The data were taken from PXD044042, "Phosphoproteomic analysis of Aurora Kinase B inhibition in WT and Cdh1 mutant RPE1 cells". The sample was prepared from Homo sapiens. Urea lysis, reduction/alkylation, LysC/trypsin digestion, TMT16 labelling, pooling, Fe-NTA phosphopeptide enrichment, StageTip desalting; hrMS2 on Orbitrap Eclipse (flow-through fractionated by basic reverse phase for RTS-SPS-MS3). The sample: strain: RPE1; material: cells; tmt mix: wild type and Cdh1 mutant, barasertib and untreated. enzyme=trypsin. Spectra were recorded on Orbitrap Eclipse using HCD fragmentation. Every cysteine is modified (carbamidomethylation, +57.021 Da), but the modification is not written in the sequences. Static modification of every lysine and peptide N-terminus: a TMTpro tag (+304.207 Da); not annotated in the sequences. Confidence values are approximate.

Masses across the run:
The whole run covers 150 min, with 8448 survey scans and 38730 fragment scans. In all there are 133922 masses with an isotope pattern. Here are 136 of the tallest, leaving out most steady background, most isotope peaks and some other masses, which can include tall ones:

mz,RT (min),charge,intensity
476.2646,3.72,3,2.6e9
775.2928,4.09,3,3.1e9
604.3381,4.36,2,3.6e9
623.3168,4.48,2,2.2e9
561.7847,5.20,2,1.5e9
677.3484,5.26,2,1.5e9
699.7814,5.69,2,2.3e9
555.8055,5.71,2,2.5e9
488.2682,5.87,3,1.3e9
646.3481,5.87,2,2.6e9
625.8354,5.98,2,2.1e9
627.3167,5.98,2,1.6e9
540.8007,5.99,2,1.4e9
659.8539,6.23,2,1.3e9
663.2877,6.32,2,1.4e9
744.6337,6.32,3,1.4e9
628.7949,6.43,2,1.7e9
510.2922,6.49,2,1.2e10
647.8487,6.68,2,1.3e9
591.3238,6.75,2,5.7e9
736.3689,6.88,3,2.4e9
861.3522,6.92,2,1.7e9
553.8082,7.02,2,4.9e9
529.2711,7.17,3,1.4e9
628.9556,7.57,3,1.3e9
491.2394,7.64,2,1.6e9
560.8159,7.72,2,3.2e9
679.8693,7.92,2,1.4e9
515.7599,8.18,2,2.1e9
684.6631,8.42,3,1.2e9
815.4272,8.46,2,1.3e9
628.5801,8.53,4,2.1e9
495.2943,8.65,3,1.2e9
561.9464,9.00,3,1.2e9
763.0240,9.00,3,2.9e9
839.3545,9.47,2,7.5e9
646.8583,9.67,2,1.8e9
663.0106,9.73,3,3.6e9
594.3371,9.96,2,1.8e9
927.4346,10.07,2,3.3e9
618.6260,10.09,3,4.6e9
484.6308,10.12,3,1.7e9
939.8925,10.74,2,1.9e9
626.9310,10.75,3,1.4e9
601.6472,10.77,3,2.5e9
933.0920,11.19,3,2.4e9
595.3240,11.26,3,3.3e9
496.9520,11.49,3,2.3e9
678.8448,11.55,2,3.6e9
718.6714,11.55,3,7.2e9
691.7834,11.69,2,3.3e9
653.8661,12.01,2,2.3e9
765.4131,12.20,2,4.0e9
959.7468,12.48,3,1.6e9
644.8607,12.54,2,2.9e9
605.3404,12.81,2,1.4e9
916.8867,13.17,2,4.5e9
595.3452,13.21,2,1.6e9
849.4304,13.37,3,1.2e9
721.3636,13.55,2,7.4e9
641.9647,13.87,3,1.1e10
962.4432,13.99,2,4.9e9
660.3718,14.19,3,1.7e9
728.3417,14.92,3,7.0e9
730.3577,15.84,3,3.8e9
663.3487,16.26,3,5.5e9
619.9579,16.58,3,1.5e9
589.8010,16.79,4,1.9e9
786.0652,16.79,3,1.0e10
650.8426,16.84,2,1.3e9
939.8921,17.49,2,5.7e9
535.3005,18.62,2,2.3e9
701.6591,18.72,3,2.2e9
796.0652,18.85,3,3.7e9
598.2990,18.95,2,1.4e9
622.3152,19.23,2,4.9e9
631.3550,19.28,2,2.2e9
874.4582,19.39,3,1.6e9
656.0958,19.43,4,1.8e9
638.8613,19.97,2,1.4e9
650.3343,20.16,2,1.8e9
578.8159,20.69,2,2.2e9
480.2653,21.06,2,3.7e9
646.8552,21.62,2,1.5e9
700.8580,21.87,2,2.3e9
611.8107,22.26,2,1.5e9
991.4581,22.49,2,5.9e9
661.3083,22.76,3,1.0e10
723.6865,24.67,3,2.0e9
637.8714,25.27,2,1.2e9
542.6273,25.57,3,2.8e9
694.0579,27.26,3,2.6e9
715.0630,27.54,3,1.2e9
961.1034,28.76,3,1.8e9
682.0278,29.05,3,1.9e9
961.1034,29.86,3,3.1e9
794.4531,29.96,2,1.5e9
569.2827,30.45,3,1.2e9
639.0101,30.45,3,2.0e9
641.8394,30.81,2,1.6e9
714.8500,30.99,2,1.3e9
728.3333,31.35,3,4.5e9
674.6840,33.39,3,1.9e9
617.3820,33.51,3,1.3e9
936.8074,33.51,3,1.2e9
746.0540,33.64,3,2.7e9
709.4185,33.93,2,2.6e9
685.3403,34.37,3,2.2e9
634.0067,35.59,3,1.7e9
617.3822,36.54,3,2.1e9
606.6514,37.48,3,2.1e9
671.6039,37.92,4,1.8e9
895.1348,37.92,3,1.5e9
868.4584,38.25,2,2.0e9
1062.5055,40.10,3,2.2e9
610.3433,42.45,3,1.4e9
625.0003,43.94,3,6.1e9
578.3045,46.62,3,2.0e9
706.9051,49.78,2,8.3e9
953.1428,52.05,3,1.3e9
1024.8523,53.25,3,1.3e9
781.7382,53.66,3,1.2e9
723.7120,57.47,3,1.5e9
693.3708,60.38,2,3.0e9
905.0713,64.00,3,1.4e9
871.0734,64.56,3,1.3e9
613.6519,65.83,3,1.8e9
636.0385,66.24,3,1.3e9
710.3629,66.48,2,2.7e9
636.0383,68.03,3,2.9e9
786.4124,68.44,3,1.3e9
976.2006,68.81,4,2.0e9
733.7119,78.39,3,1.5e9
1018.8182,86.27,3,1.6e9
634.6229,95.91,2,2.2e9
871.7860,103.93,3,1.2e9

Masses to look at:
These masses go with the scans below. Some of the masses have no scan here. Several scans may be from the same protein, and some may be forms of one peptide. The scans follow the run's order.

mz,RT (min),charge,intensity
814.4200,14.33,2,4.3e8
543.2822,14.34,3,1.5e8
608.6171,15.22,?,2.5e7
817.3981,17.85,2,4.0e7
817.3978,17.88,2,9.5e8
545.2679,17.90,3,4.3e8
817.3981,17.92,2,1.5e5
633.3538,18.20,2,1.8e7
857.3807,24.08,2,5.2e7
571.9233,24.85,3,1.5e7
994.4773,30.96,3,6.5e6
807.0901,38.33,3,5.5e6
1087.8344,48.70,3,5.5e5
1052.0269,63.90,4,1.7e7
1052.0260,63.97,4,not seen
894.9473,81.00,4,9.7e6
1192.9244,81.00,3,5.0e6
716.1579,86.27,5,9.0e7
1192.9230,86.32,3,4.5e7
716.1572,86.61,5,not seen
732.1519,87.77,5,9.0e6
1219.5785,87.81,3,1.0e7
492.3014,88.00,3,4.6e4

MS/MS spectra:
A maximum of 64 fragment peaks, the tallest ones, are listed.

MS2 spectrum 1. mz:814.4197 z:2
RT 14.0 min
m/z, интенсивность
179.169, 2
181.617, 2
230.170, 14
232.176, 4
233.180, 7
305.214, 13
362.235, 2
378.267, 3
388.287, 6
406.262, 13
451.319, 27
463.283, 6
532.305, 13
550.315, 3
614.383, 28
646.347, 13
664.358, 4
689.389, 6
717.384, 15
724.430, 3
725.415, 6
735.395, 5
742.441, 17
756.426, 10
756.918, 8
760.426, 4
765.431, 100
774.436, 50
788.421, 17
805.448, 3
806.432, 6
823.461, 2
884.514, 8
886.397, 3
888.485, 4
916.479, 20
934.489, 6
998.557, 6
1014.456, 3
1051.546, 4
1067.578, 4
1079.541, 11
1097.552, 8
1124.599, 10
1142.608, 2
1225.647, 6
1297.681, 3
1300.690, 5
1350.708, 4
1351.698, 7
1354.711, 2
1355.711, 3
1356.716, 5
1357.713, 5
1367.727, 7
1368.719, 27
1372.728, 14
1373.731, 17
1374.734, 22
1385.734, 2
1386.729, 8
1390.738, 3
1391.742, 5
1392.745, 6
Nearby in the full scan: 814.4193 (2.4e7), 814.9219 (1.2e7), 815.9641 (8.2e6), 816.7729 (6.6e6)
Likeliest peptide: TGS(+79.97)NAAQYK
Reliability: 0.99
Peak labels:
mz,ion
765.431,p-H3PO4^2
614.383,y2
451.319,y1
916.479,b7-H3PO4
742.441,y3
788.421,b6-H3PO4
717.384,b5-H3PO4
646.347,b4-H3PO4
406.262,b1
305.214,whole tag
532.305,b3-H3PO4
1079.541,b8-H3PO4
1124.599,y8-H3PO4
884.514,y5
998.557,y6
725.415,y3-NH3
463.283,b2
1067.578,y7-H3PO4
886.397,b6
724.430,y3-H2O
1014.456,b7
378.267,a1

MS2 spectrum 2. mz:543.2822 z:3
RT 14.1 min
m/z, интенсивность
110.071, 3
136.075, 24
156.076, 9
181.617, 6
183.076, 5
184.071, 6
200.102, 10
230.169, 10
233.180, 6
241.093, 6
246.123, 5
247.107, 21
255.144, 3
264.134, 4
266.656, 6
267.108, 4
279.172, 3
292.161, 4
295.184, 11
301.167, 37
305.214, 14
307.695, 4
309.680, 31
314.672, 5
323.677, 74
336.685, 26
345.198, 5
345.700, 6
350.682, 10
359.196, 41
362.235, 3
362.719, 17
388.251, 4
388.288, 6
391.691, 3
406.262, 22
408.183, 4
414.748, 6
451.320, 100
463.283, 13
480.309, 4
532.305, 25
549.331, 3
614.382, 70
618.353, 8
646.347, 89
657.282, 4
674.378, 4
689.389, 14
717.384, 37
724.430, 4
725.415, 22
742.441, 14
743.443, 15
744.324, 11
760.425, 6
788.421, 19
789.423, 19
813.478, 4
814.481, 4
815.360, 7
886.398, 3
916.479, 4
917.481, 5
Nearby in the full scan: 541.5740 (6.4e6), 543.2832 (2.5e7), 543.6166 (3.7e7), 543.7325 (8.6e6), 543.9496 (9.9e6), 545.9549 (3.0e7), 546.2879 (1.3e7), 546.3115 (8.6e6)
The same neutral mass as scan 1, at another charge and at about the same time. The peaks in common include scan 1's b1, b2, b6, y1, y2 and y3.
Likeliest peptide: TGS(+79.97)NAAQYK
Reliability: 0.99
Peak labels:
mz,ion
451.320,y1
646.347,b4-H3PO4
614.382,y2
717.384,b5-H3PO4
532.305,b3-H3PO4
136.075,immonium Y
406.262,b1
725.415,y3-NH3
788.421,b6-H3PO4
789.423,b6-H3PO4 iso1
305.214,whole tag
742.441,y3
463.283,b2
744.324,b4
200.102,int(AQ)
815.360,b5
916.479,b7-H3PO4
307.695,y2^2
813.478,y4
724.430,y3-H2O
886.398,b6

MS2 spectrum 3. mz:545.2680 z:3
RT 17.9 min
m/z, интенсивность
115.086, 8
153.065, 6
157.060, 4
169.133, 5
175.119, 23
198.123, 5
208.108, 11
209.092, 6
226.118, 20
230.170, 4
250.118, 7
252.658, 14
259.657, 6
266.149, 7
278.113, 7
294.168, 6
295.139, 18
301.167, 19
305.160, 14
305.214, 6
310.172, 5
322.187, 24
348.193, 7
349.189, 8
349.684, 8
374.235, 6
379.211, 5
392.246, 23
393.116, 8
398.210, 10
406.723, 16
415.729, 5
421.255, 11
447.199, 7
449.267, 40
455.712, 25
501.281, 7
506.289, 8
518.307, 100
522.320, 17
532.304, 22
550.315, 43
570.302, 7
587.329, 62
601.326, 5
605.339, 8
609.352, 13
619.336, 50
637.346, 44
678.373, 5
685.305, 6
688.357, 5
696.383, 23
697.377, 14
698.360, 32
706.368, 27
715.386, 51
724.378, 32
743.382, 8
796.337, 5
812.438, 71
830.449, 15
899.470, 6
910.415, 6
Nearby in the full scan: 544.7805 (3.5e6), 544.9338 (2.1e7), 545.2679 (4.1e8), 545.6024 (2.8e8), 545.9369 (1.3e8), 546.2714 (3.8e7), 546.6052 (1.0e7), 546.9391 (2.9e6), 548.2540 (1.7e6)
Likeliest peptide: SGTSSPQS(+79.97)PVFR
Reliability: 0.99
Peak labels:
mz,ion
518.307,y4
812.438,y7-H3PO4
587.329,y5-H3PO4
715.386,y6-H3PO4
619.336,b4-H2O
637.346,b4
550.315,b3
449.267,b2
724.378,b5
706.368,b5-H2O
455.712,y7^2
322.187,y2
392.246,b1
696.383,a5
175.119,y1
532.304,b3-H2O
226.118,int(PQ)
522.320,a3
406.723,y7-H3PO4^2
305.160,y2-NH3
609.352,a4
421.255,y3
393.116,int(PQS(+79.97))
447.199,y7-NH3^2
501.281,y4-NH3
910.415,y7
294.168,y5-H3PO4^2
305.214,whole tag
259.657,y4^2
899.470,y8-H3PO4
685.305,y5
796.337,y6-NH3
198.123,int(PQ-CO)

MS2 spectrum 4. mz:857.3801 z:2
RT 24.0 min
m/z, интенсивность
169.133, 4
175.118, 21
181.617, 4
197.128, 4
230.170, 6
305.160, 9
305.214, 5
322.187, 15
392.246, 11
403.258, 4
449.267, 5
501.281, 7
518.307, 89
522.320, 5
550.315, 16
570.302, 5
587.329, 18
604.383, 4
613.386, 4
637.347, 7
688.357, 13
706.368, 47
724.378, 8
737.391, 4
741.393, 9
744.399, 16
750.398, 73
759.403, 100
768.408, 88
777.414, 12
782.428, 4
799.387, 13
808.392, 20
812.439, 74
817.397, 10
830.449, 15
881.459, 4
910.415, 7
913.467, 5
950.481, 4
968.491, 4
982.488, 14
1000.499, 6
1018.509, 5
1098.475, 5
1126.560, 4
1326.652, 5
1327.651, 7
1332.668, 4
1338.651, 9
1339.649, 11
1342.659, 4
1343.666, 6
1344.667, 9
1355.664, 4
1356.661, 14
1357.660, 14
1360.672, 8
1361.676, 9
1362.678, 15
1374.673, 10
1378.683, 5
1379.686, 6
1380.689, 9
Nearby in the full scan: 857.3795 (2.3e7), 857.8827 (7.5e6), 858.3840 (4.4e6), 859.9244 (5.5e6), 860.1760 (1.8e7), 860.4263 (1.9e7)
Relative to scan 3, this peptide measures about 79.96 Da heavier. The peaks in common include scan 3's b1, b2, b3, b4, y1, y2, y4 and y7.
Likeliest peptide: SGTSS(+79.97)PQS(+79.97)PVFR
Reliability: 0.99
Peak labels:
mz,ion
518.307,y4
812.439,y7-H3PO4
706.368,b5-H3PO4
175.118,y1
808.392,p-H3PO4^2
587.329,y5-H3PO4
550.315,b3
322.187,y2
392.246,b1
305.160,y2-NH3
637.347,b4
910.415,y7
501.281,y4-NH3
1098.475,b8-H3PO4
305.214,whole tag
522.320,a3
449.267,b2

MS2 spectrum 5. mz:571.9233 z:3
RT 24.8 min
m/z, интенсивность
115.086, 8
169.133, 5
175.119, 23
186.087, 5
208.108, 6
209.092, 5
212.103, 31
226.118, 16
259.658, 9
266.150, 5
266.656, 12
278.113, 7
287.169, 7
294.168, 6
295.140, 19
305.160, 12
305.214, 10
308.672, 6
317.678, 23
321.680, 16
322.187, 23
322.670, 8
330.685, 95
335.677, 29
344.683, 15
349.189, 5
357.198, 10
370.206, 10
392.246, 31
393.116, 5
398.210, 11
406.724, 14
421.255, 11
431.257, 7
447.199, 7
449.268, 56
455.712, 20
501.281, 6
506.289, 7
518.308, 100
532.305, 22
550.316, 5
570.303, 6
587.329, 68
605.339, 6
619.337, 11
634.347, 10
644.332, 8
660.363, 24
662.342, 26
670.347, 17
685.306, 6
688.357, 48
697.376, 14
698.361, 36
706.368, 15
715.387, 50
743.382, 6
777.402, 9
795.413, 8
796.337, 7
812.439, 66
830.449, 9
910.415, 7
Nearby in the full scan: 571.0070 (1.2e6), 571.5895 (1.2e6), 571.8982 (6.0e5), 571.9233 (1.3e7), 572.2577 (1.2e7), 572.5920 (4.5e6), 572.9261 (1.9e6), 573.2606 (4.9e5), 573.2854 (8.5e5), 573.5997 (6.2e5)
Same neutral mass as scan 4, in a different charge state. The peaks in common include that scan's b1, b2, b3, y1, y2, y4 and y7.
Likeliest peptide: SGTSS(+79.97)PQS(+79.97)PVFR
Reliability: 0.65
Also possible: SGTS(+79.97)SPQS(+79.97)PVFR [0.25]; SGT(+79.97)SSPQS(+79.97)PVFR [0.05]
Localization is not certain.
Peak labels, taking the likeliest candidate:
mz,ion
518.308,y4
587.329,y5-H3PO4
812.439,y7-H3PO4
449.268,b2
715.387,y6-H3PO4
392.246,b1
322.187,y2
175.119,y1
532.305,b3-H2O
455.712,y7^2
226.118,int(PQ)
706.368,b5-H3PO4
406.724,y7-H3PO4^2
305.160,y2-NH3
619.337,b4-H2O
421.255,y3
305.214,whole tag
259.658,y4^2
447.199,y7-NH3^2
910.415,y7
431.257,b2-H2O
796.337,y6-NH3
501.281,y4-NH3
294.168,y5-H3PO4^2
685.306,y5
550.316,b3
393.116,int(S(+79.97)PQ)

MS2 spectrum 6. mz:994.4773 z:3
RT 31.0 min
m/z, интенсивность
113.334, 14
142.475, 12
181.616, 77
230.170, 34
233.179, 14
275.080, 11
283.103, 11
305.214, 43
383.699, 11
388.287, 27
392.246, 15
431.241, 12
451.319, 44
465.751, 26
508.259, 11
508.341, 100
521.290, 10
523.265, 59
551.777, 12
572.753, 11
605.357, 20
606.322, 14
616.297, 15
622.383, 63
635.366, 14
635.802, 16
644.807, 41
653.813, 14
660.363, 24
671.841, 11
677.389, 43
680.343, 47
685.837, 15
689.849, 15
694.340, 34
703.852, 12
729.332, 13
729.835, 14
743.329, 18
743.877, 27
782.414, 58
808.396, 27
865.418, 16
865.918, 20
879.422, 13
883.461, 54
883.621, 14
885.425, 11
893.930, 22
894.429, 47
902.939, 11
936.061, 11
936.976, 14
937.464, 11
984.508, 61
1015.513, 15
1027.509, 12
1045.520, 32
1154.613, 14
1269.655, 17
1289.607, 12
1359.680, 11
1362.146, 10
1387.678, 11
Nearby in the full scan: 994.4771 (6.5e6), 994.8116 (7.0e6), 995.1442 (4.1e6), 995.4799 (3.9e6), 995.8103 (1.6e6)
Likeliest peptide: SERPSS(+79.97)DGEGVVENGITTCNGK
Reliability: 0.95
Also possible: SERPS(+79.97)SDGEGVVENGITTCNGK [0.05]
Localization is not certain.
Peak labels, taking the likeliest candidate:
mz,ion
508.341,y2
622.383,y3
984.508,y6
523.265,b7-H3PO4^2
782.414,y4
883.461,y5
451.319,y1
677.389,b3
305.214,whole tag
644.807,b10-H3PO4^2
694.340,b11-H3PO4^2
1045.520,b7-H3PO4
808.396,b13-H3PO4^2
743.877,b12-H3PO4^2
465.751,b6-H3PO4^2
660.363,b3-NH3
893.930,b15-H3PO4^2
865.918,b14-H3PO4^2 iso1
605.357,y3-NH3
743.329,b11^2
865.418,b14-H3PO4^2
392.246,b1
616.297,b9-H3PO4^2
1154.613,y8
431.241,b5^2
551.777,b8-H3PO4^2
1387.678,b11-H3PO4
275.080,int(CN)
521.290,b2

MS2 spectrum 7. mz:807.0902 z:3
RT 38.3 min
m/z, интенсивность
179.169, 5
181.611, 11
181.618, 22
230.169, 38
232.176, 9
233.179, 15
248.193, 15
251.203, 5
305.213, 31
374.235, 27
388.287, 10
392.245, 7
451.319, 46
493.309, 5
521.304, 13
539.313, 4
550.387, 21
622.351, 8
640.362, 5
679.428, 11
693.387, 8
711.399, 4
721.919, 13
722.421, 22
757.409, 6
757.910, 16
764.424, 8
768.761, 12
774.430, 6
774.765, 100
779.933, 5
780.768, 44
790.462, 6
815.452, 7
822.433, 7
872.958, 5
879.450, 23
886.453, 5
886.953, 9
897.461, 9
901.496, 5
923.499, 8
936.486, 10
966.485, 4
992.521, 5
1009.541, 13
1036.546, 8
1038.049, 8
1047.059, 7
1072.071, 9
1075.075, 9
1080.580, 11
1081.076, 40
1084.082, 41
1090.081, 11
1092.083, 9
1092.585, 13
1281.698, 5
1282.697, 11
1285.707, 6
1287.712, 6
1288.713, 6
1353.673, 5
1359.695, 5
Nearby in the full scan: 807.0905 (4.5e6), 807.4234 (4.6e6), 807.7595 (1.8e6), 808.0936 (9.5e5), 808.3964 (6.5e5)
Likeliest peptide: SFT(+79.97)AADSKDEEVK
Reliability: 0.60
Also possible: SFTAADS(+79.97)KDEEVK [0.35]
Localization is not certain.
Peak labels, taking the likeliest candidate:
mz,ion
451.319,y1
305.213,whole tag
879.450,b6-H3PO4
722.421,y7^2 iso1
550.387,y2
721.919,y7^2
521.304,b2-H2O
679.428,y3
886.953,b11-H3PO4^2 iso1
622.351,b3-H3PO4
923.499,y5
693.387,b4-H3PO4
764.424,b5-H3PO4
392.245,b1
757.409,b9-H3PO4^2
774.430,p-H3PO4^3
790.462,y4-H2O
886.453,b11-H3PO4^2
539.313,b2
966.485,b7-H3PO4

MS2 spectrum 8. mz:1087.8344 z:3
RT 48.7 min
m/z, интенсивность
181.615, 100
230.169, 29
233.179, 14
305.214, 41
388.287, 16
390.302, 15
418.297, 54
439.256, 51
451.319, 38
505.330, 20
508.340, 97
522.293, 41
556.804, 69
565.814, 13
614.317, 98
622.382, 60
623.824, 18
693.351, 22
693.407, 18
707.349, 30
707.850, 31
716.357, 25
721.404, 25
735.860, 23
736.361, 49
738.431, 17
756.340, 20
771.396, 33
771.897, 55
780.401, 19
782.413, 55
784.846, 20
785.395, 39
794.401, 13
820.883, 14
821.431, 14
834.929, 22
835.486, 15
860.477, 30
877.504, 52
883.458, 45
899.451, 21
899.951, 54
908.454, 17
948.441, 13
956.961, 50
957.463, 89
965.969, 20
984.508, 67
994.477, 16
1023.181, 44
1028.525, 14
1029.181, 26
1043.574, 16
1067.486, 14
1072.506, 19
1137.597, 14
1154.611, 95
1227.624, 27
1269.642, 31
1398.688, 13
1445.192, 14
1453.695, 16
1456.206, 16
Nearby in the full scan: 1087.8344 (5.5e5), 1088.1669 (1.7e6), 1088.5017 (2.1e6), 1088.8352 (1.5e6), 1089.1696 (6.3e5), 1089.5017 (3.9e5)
Relative to scan 6, this peptide measures about 280.07 Da heavier. The peaks in common include that scan's y1, y2, y3, y4, y5, y6 and y8.
Likeliest peptide: LSSERPS(+79.97)S(+79.97)DGEGVVENGITTCNGK
Reliability: 0.98
Peak labels:
mz,ion
508.340,y2
1154.611,y8
984.508,y6
622.382,y3
782.413,y4
418.297,b1
877.504,b5
439.256,b5^2
883.458,y5
305.214,whole tag
522.293,b7-H3PO4^2
451.319,y1
860.477,b5-NH3
721.404,b4
756.340,b11-H3PO4^2
784.846,b12-H3PO4^2
505.330,b2
693.407,a4
1043.574,b7-H3PO4
390.302,a1
1137.597,y8-NH3
948.441,b15-H3PO4^2

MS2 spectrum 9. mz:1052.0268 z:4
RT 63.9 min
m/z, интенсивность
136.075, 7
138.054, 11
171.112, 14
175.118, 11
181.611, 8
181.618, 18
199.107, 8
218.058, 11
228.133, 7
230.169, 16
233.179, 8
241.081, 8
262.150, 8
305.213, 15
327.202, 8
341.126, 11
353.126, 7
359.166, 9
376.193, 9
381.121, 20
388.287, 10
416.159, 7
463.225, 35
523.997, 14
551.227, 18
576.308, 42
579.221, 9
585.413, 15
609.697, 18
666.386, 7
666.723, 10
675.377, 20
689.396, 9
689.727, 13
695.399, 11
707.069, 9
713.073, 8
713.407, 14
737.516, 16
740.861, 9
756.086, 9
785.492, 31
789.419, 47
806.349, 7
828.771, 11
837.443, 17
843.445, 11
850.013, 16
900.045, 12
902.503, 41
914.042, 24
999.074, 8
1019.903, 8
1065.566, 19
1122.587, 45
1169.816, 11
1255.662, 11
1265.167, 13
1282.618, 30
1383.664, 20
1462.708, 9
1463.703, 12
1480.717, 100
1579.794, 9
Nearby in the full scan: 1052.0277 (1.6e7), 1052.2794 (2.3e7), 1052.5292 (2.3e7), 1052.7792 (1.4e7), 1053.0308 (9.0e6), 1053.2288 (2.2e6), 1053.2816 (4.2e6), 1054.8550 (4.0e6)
Likeliest peptide: KKPSTDEQTS(+79.97)SAEEDVPTCGYLNVLSNSR
Reliability: 0.55
Also possible: KKPSTDEQT(+79.97)SSAEEDVPTCGYLNVLSNSR [0.30]; KKPSTDEQTSS(+79.97)AEEDVPTCGYLNVLSNSR [0.10]
Localization is not certain.
Peak labels, taking the likeliest candidate:
mz,ion
1480.717,y13
789.419,y7
1122.587,y10
576.308,y5
902.503,y8
463.225,y4
785.492,b6^2
1282.618,y11
914.042,b8^2
1383.664,y12
675.377,y6
381.121,int(CGY)
1065.566,y9
609.697,b8^3
850.013,b7^2
737.516,b1
585.413,b2^2
305.213,whole tag
523.997,b6^3
171.112,int(PT-CO)
1463.703,y13-NH3
1169.816,b2
175.118,y1
218.058,int(CG)
740.861,y13^2
1462.708,y13-H2O
376.193,y3
579.221,int(PTCGY)
1579.794,y14
359.166,y3-NH3
327.202,int(LNV)
262.150,y2
999.074,b10-H3PO4^2
199.107,int(PT)
416.159,int(PTCG)
228.133,int(LN)
136.075,immonium Y

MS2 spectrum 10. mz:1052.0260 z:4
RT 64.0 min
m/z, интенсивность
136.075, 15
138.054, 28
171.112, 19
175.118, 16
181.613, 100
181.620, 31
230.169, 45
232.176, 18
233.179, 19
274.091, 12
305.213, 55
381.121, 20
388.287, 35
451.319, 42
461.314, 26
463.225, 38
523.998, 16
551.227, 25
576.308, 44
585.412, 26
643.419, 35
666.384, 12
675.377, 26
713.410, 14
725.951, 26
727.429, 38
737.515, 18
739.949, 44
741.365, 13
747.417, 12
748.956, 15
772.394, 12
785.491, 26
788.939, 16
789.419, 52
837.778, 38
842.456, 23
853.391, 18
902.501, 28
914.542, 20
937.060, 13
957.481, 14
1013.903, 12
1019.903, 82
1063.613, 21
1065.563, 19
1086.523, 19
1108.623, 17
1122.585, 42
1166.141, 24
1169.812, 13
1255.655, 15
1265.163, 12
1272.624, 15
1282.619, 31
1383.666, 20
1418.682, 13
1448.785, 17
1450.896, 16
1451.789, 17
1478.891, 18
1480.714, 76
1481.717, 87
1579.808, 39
Likeliest peptide: KKPSTDEQTS(+79.97)SAEEDVPTCGYLNVLSNSR
Reliability: 0.35
Also possible: KKPSTDEQTSS(+79.97)AEEDVPTCGYLNVLSNSR [0.30]; KKPSTDEQT(+79.97)SSAEEDVPTCGYLNVLSNSR [0.20]; KKPS(+79.97)TDEQTSSAEEDVPTCGYLNVLSNSR [0.05]
Localization is not certain.
Peak labels, taking the likeliest candidate:
mz,ion
1481.717,y13 iso1
1480.714,y13
305.213,whole tag
789.419,y7
576.308,y5
1122.585,y10
463.225,y4
1282.619,y11
902.501,y8
675.377,y6
785.491,b6^2
585.412,b2^2
1383.666,y12
381.121,int(CGY)
1065.563,y9
737.515,b1
175.118,y1
523.998,b6^3
136.075,immonium Y
1169.812,b2
772.394,y7-NH3

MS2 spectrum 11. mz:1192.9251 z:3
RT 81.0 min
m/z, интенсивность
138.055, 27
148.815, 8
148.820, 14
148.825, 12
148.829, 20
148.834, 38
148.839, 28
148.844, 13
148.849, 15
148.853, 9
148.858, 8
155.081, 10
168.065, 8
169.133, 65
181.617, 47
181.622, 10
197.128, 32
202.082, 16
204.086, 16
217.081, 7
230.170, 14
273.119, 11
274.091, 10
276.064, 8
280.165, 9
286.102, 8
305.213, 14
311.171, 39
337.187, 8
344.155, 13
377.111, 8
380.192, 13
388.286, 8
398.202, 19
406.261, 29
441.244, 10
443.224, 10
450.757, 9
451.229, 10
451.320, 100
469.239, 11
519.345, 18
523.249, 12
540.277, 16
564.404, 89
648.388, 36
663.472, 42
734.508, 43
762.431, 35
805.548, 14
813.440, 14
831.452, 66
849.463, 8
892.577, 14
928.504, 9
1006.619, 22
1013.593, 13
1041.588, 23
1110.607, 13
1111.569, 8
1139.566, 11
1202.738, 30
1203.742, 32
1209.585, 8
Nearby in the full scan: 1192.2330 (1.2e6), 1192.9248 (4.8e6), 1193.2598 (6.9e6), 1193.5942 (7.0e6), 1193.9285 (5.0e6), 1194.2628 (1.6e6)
Likeliest peptide: TLENS(+79.97)PISSCDTSDTEGPVPVNSAAVLK
Reliability: 0.95
Peak labels:
mz,ion
451.320,y1
564.404,y2
831.452,b5-H3PO4
169.133,int(PV-CO)
734.508,y4
663.472,y3
311.171,int(PVN)
648.388,b3
762.431,b4
1203.742,y9 iso1
197.128,int(PV)
1202.738,y9
406.261,b1
1041.588,b7-H3PO4
1006.619,y7
398.202,int(PVNS)
519.345,b2
202.082,int(NS)
540.277,int(PVNSAA)
892.577,y6
805.548,y5
305.213,whole tag
344.155,int(NSAA)
469.239,int(PVNSA)
273.119,int(NSA)
1139.566,b7
155.081,int(GP)
928.504,b6-H3PO4
276.064,int(CD)
1111.569,a7
377.111,int(CDT)
217.081,int(DT)

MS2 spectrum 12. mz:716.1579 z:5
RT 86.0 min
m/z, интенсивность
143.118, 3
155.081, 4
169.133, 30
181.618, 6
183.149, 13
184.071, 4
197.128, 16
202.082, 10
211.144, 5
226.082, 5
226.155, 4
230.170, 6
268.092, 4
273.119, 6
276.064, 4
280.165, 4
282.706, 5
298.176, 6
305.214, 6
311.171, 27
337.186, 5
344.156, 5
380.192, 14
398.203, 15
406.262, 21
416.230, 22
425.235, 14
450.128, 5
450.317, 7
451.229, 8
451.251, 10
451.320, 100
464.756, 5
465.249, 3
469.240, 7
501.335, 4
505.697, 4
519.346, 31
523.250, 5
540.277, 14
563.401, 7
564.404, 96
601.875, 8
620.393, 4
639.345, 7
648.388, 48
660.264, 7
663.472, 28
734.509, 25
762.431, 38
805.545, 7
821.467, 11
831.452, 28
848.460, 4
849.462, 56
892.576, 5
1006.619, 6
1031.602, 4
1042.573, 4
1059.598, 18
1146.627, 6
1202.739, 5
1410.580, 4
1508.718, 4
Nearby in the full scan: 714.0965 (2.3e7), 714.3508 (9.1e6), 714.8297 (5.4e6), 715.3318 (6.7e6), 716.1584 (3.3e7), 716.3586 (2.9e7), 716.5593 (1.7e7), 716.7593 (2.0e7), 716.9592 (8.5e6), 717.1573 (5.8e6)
Likeliest peptide: TLENSPISSCDTS(+79.97)DTEGPVPVNSAAVLK
Reliability: 0.45
Also possible: TLENSPISSCDTSDT(+79.97)EGPVPVNSAAVLK [0.25]; TLENSPISSCDT(+79.97)SDTEGPVPVNSAAVLK [0.20]; TLENSPISS(+79.97)CDTSDTEGPVPVNSAAVLK [0.10]
Localization is not certain.
Peak labels, taking the likeliest candidate:
mz,ion
451.320,y1
564.404,y2
849.462,b5
648.388,b3
762.431,b4
519.346,b2
169.133,int(PV-CO)
831.452,b5-H2O
663.472,y3
311.171,int(PVN)
734.509,y4
406.262,b1
1059.598,b7
197.128,int(PV)
398.203,int(PVNS)
540.277,int(PVNSAA)
183.149,int(PI-CO)
821.467,a5
202.082,int(NS)
601.875,y9^2
805.545,y5
660.264,int(PISSCD)
469.240,int(PVNSA)
273.119,int(NSA)
1146.627,b8
305.214,whole tag
1006.619,y7
298.176,int(SPI)
1202.739,y9
211.144,int(PI)
282.706,y2^2
344.156,int(NSAA)
892.576,y6
450.128,int(SSCD)
1031.602,a7
280.165,int(SPI-H2O)
1508.718,b11
184.071,int(NS-H2O)
155.081,int(GP)
620.393,a3
1042.573,b7-NH3
276.064,int(CD)
501.335,b2-H2O

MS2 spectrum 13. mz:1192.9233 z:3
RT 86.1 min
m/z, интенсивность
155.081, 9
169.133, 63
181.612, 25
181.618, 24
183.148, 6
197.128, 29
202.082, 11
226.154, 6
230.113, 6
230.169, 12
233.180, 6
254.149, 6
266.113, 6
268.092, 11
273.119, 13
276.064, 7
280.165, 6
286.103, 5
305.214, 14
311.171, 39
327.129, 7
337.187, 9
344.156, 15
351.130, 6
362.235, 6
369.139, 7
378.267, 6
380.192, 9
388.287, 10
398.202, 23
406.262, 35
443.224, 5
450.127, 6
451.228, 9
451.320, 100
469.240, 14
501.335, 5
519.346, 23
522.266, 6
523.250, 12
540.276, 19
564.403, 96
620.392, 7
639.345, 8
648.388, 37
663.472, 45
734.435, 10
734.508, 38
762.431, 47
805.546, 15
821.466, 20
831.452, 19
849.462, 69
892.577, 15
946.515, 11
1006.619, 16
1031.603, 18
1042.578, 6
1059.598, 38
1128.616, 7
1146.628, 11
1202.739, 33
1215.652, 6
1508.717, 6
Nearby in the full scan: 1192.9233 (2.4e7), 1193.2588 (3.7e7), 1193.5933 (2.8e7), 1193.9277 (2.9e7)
Likeliest peptide: TLENSPISSCDTS(+79.97)DTEGPVPVNSAAVLK
Reliability: 0.40
Also possible: TLENSPISSCDTSDT(+79.97)EGPVPVNSAAVLK [0.25]; TLENSPISSCDT(+79.97)SDTEGPVPVNSAAVLK [0.20]; TLENSPISS(+79.97)CDTSDTEGPVPVNSAAVLK [0.10]
Localization is not certain.
Peak labels, taking the likeliest candidate:
mz,ion
451.320,y1
564.403,y2
849.462,b5
169.133,int(PV-CO)
762.431,b4
663.472,y3
311.171,int(PVN)
1059.598,b7
734.508,y4
648.388,b3
406.262,b1
1202.739,y9
197.128,int(PV)
398.202,int(PVNS)
519.346,b2
821.466,a5
540.276,int(PVNSAA)
831.452,b5-H2O
1031.603,a7
1006.619,y7
344.156,int(NSAA)
892.577,y6
805.546,y5
305.214,whole tag
469.240,int(PVNSA)
273.119,int(NSA)
202.082,int(NS)
1146.628,b8
946.515,b6
734.435,a4
155.081,int(GP)
276.064,int(CD)
620.392,a3
1128.616,b8-H2O
1215.652,b9-H2O
254.149,int(GPV)
1508.717,b11
378.267,a1
230.113,int(SAA)
1042.578,b7-NH3
450.127,int(SSCD)
501.335,b2-H2O

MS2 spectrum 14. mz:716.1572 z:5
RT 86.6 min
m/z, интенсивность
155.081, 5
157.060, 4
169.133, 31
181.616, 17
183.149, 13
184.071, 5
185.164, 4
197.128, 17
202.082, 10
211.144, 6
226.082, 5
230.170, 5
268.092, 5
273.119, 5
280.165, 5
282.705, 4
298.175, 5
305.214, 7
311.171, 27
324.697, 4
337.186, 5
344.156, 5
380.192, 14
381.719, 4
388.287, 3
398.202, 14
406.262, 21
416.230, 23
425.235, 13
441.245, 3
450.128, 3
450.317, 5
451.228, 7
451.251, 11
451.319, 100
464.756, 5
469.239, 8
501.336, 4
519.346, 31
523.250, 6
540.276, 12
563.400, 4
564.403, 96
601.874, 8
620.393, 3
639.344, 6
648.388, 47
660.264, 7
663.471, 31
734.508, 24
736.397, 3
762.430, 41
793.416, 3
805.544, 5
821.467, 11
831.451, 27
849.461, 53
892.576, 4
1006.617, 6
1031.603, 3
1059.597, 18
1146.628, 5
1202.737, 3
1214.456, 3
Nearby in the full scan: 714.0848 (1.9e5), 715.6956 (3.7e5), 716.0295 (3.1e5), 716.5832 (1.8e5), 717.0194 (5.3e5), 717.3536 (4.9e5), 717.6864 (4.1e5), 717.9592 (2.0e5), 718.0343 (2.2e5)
Likeliest peptide: TLENSPISS(+79.97)CDTSDTEGPVPVNSAAVLK
Reliability: 0.40
Also possible: TLENSPISSCDTS(+79.97)DTEGPVPVNSAAVLK [0.25]; TLENSPISSCDT(+79.97)SDTEGPVPVNSAAVLK [0.15]; TLENSPISSCDTSDT(+79.97)EGPVPVNSAAVLK [0.15]
Localization is not certain.
Peak labels, taking the likeliest candidate:
mz,ion
451.319,y1
564.403,y2
849.461,b5
648.388,b3
762.430,b4
519.346,b2
663.471,y3
169.133,int(PV-CO)
831.451,b5-H2O
311.171,int(PVN)
734.508,y4
406.262,b1
1059.597,b7
197.128,int(PV)
398.202,int(PVNS)
183.149,int(PI-CO)
540.276,int(PVNSAA)
821.467,a5
202.082,int(NS)
601.874,y9^2
469.239,int(PVNSA)
305.214,whole tag
211.144,int(PI)
1006.617,y7
273.119,int(NSA)
805.544,y5
344.156,int(NSAA)
298.175,int(SPI)
184.071,int(NS-H2O)
1146.628,b8
155.081,int(GP)
280.165,int(SPI-H2O)
892.576,y6
501.336,b2-H2O
282.705,y2^2
620.393,a3
1202.737,y9
1031.603,a7

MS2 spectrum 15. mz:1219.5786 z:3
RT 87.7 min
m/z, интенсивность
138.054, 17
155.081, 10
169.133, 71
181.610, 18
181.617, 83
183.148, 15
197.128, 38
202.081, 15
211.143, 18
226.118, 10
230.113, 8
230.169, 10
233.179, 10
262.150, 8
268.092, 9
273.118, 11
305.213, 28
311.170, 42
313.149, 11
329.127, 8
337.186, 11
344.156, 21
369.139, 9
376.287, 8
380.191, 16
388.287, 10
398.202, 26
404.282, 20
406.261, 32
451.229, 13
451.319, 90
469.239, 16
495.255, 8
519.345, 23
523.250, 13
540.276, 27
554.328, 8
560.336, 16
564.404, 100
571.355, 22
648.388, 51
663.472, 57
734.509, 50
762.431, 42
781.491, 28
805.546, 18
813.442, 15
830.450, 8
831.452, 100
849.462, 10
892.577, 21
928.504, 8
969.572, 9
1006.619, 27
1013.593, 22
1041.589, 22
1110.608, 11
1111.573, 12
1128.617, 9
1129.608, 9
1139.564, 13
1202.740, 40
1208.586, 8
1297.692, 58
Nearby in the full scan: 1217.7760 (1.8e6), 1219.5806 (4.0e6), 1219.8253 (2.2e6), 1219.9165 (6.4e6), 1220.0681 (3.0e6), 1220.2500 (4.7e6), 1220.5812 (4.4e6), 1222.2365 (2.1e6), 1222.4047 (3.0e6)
Likeliest peptide: TLENS(+79.97)PISS(+79.97)CDTSDTEGPVPVNSAAVLK
Reliability: 0.30
Also possible: TLENS(+79.97)PISSCDTS(+79.97)DTEGPVPVNSAAVLK [0.30]; TLENS(+79.97)PISSCDT(+79.97)SDTEGPVPVNSAAVLK [0.15]; TLENS(+79.97)PISSCDTSDT(+79.97)EGPVPVNSAAVLK [0.15]
Localization is not certain.
Peak labels, taking the likeliest candidate:
mz,ion
831.452,b5-H3PO4
564.404,y2
451.319,y1
169.133,int(PV-CO)
663.472,y3
648.388,b3
734.509,y4
311.170,int(PVN)
762.431,b4
1202.740,y9
197.128,int(PV)
406.261,b1
305.213,whole tag
540.276,int(PVNSAA)
1006.619,y7
398.202,int(PVNS)
519.345,b2
1041.589,b7-H3PO4
344.156,int(NSAA)
892.577,y6
805.546,y5
211.143,int(PI)
469.239,int(PVNSA)
202.081,int(NS)
183.148,int(PI-CO)
1139.564,b7
1111.573,a7
273.118,int(NSA)
155.081,int(GP)
1128.617,b8-H3PO4
1208.586,b8-H2O
928.504,b6-H3PO4
230.113,int(SAA)

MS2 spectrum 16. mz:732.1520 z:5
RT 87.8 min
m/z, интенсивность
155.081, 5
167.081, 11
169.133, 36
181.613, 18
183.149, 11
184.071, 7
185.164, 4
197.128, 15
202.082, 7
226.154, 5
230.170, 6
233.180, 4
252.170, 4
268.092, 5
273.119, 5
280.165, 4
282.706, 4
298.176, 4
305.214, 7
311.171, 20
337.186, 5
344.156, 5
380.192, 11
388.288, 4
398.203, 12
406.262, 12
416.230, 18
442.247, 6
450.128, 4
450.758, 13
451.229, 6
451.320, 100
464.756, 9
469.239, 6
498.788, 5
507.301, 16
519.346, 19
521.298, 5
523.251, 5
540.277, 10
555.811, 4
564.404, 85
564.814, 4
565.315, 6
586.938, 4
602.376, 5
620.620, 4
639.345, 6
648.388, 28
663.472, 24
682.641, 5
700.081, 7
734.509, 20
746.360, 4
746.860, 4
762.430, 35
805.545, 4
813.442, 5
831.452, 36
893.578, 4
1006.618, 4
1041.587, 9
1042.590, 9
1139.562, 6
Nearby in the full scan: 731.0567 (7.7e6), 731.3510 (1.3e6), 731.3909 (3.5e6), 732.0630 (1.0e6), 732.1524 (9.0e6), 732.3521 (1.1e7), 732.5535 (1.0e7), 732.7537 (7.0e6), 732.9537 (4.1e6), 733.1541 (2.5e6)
Likeliest peptide: TLENS(+79.97)PISS(+79.97)CDTSDTEGPVPVNSAAVLK
Reliability: 0.25
Also possible: TLENS(+79.97)PISSCDTS(+79.97)DTEGPVPVNSAAVLK [0.25]; TLENS(+79.97)PISSCDT(+79.97)SDTEGPVPVNSAAVLK [0.15]; TLENS(+79.97)PISSCDTSDT(+79.97)EGPVPVNSAAVLK [0.15]
Localization is not certain.
Peak labels, taking the likeliest candidate:
mz,ion
451.320,y1
564.404,y2
169.133,int(PV-CO)
831.452,b5-H3PO4
762.430,b4
648.388,b3
663.472,y3
734.509,y4
311.171,int(PVN)
519.346,b2
197.128,int(PV)
398.203,int(PVNS)
406.262,b1
540.277,int(PVNSAA)
1042.590,b7-H3PO4 iso1
1041.587,b7-H3PO4
305.214,whole tag
184.071,int(NS-H2O)
202.082,int(NS)
469.239,int(PVNSA)
1139.562,b7
344.156,int(NSAA)
273.119,int(NSA)
155.081,int(GP)
805.545,y5
280.165,int(PIS-H2O)
282.706,y2^2
1006.618,y7
298.176,int(PIS)

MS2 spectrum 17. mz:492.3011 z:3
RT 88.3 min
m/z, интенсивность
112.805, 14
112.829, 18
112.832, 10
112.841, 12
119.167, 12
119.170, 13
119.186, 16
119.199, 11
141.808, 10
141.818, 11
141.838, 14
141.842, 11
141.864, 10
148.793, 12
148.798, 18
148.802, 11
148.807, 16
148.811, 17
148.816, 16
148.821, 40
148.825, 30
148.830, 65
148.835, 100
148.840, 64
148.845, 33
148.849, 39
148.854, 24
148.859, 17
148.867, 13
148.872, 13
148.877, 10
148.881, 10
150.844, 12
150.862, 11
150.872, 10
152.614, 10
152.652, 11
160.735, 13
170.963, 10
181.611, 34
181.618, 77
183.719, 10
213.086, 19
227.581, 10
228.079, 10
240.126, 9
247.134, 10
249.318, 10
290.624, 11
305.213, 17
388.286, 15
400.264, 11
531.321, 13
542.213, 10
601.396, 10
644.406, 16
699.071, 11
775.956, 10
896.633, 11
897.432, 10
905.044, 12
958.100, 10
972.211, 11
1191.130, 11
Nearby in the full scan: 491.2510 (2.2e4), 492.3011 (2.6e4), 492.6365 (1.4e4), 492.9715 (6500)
Likeliest peptide: unknown

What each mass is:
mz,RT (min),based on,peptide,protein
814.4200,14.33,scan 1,TGS(+79.97)NAAQYK,AFAP1
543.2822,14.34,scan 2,TGS(+79.97)NAAQYK,AFAP1
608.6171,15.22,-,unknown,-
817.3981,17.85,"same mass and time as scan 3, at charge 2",SGTSSPQS(+79.97)PVFR,AFAP1
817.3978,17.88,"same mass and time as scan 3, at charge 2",SGTSSPQS(+79.97)PVFR,AFAP1
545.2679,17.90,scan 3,SGTSSPQS(+79.97)PVFR,AFAP1
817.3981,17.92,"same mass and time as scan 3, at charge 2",SGTSSPQS(+79.97)PVFR,AFAP1
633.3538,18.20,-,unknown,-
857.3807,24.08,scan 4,SGTSS(+79.97)PQS(+79.97)PVFR,AFAP1
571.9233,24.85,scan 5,SGTSS(+79.97)PQS(+79.97)PVFR (site uncertain),AFAP1
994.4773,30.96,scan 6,SERPSS(+79.97)DGEGVVENGITTCNGK (site uncertain),AFAP1
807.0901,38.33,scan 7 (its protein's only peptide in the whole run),SFT(+79.97)AADSKDEEVK (site uncertain),SLC66A2 (rests on one peptide)
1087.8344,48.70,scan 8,LSSERPS(+79.97)S(+79.97)DGEGVVENGITTCNGK,AFAP1
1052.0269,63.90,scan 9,KKPSTDEQTS(+79.97)SAEEDVPTCGYLNVLSNSR (site uncertain),AFAP1
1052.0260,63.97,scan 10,KKPSTDEQTS(+79.97)SAEEDVPTCGYLNVLSNSR (site uncertain),AFAP1
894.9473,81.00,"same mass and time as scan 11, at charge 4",TLENS(+79.97)PISSCDTSDTEGPVPVNSAAVLK,AFAP1
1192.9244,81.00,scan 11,TLENS(+79.97)PISSCDTSDTEGPVPVNSAAVLK,AFAP1
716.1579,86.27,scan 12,TLENSPISSCDTS(+79.97)DTEGPVPVNSAAVLK (site uncertain),AFAP1
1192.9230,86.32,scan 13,TLENSPISSCDTS(+79.97)DTEGPVPVNSAAVLK (site uncertain),AFAP1
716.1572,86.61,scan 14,TLENSPISS(+79.97)CDTSDTEGPVPVNSAAVLK (site uncertain),AFAP1
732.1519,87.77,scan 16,TLENS(+79.97)PISS(+79.97)CDTSDTEGPVPVNSAAVLK (only a guess),"AFAP1, if the peptide is right"
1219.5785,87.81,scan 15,TLENS(+79.97)PISS(+79.97)CDTSDTEGPVPVNSAAVLK (site uncertain),AFAP1
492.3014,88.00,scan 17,unknown,-

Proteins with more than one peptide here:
- Scans 1, 2, 3, 4, 5, 6, 8, 9, 10, 11, 12, 13, 14 and 15: 6 peptides of Actin filament-associated protein 1 (AFAP1, Q8N556). These scans cover residues 276-299, 333-361, 546-554, 661-672 and 675-702 of its 730 residues. Scan 16 may belong here too.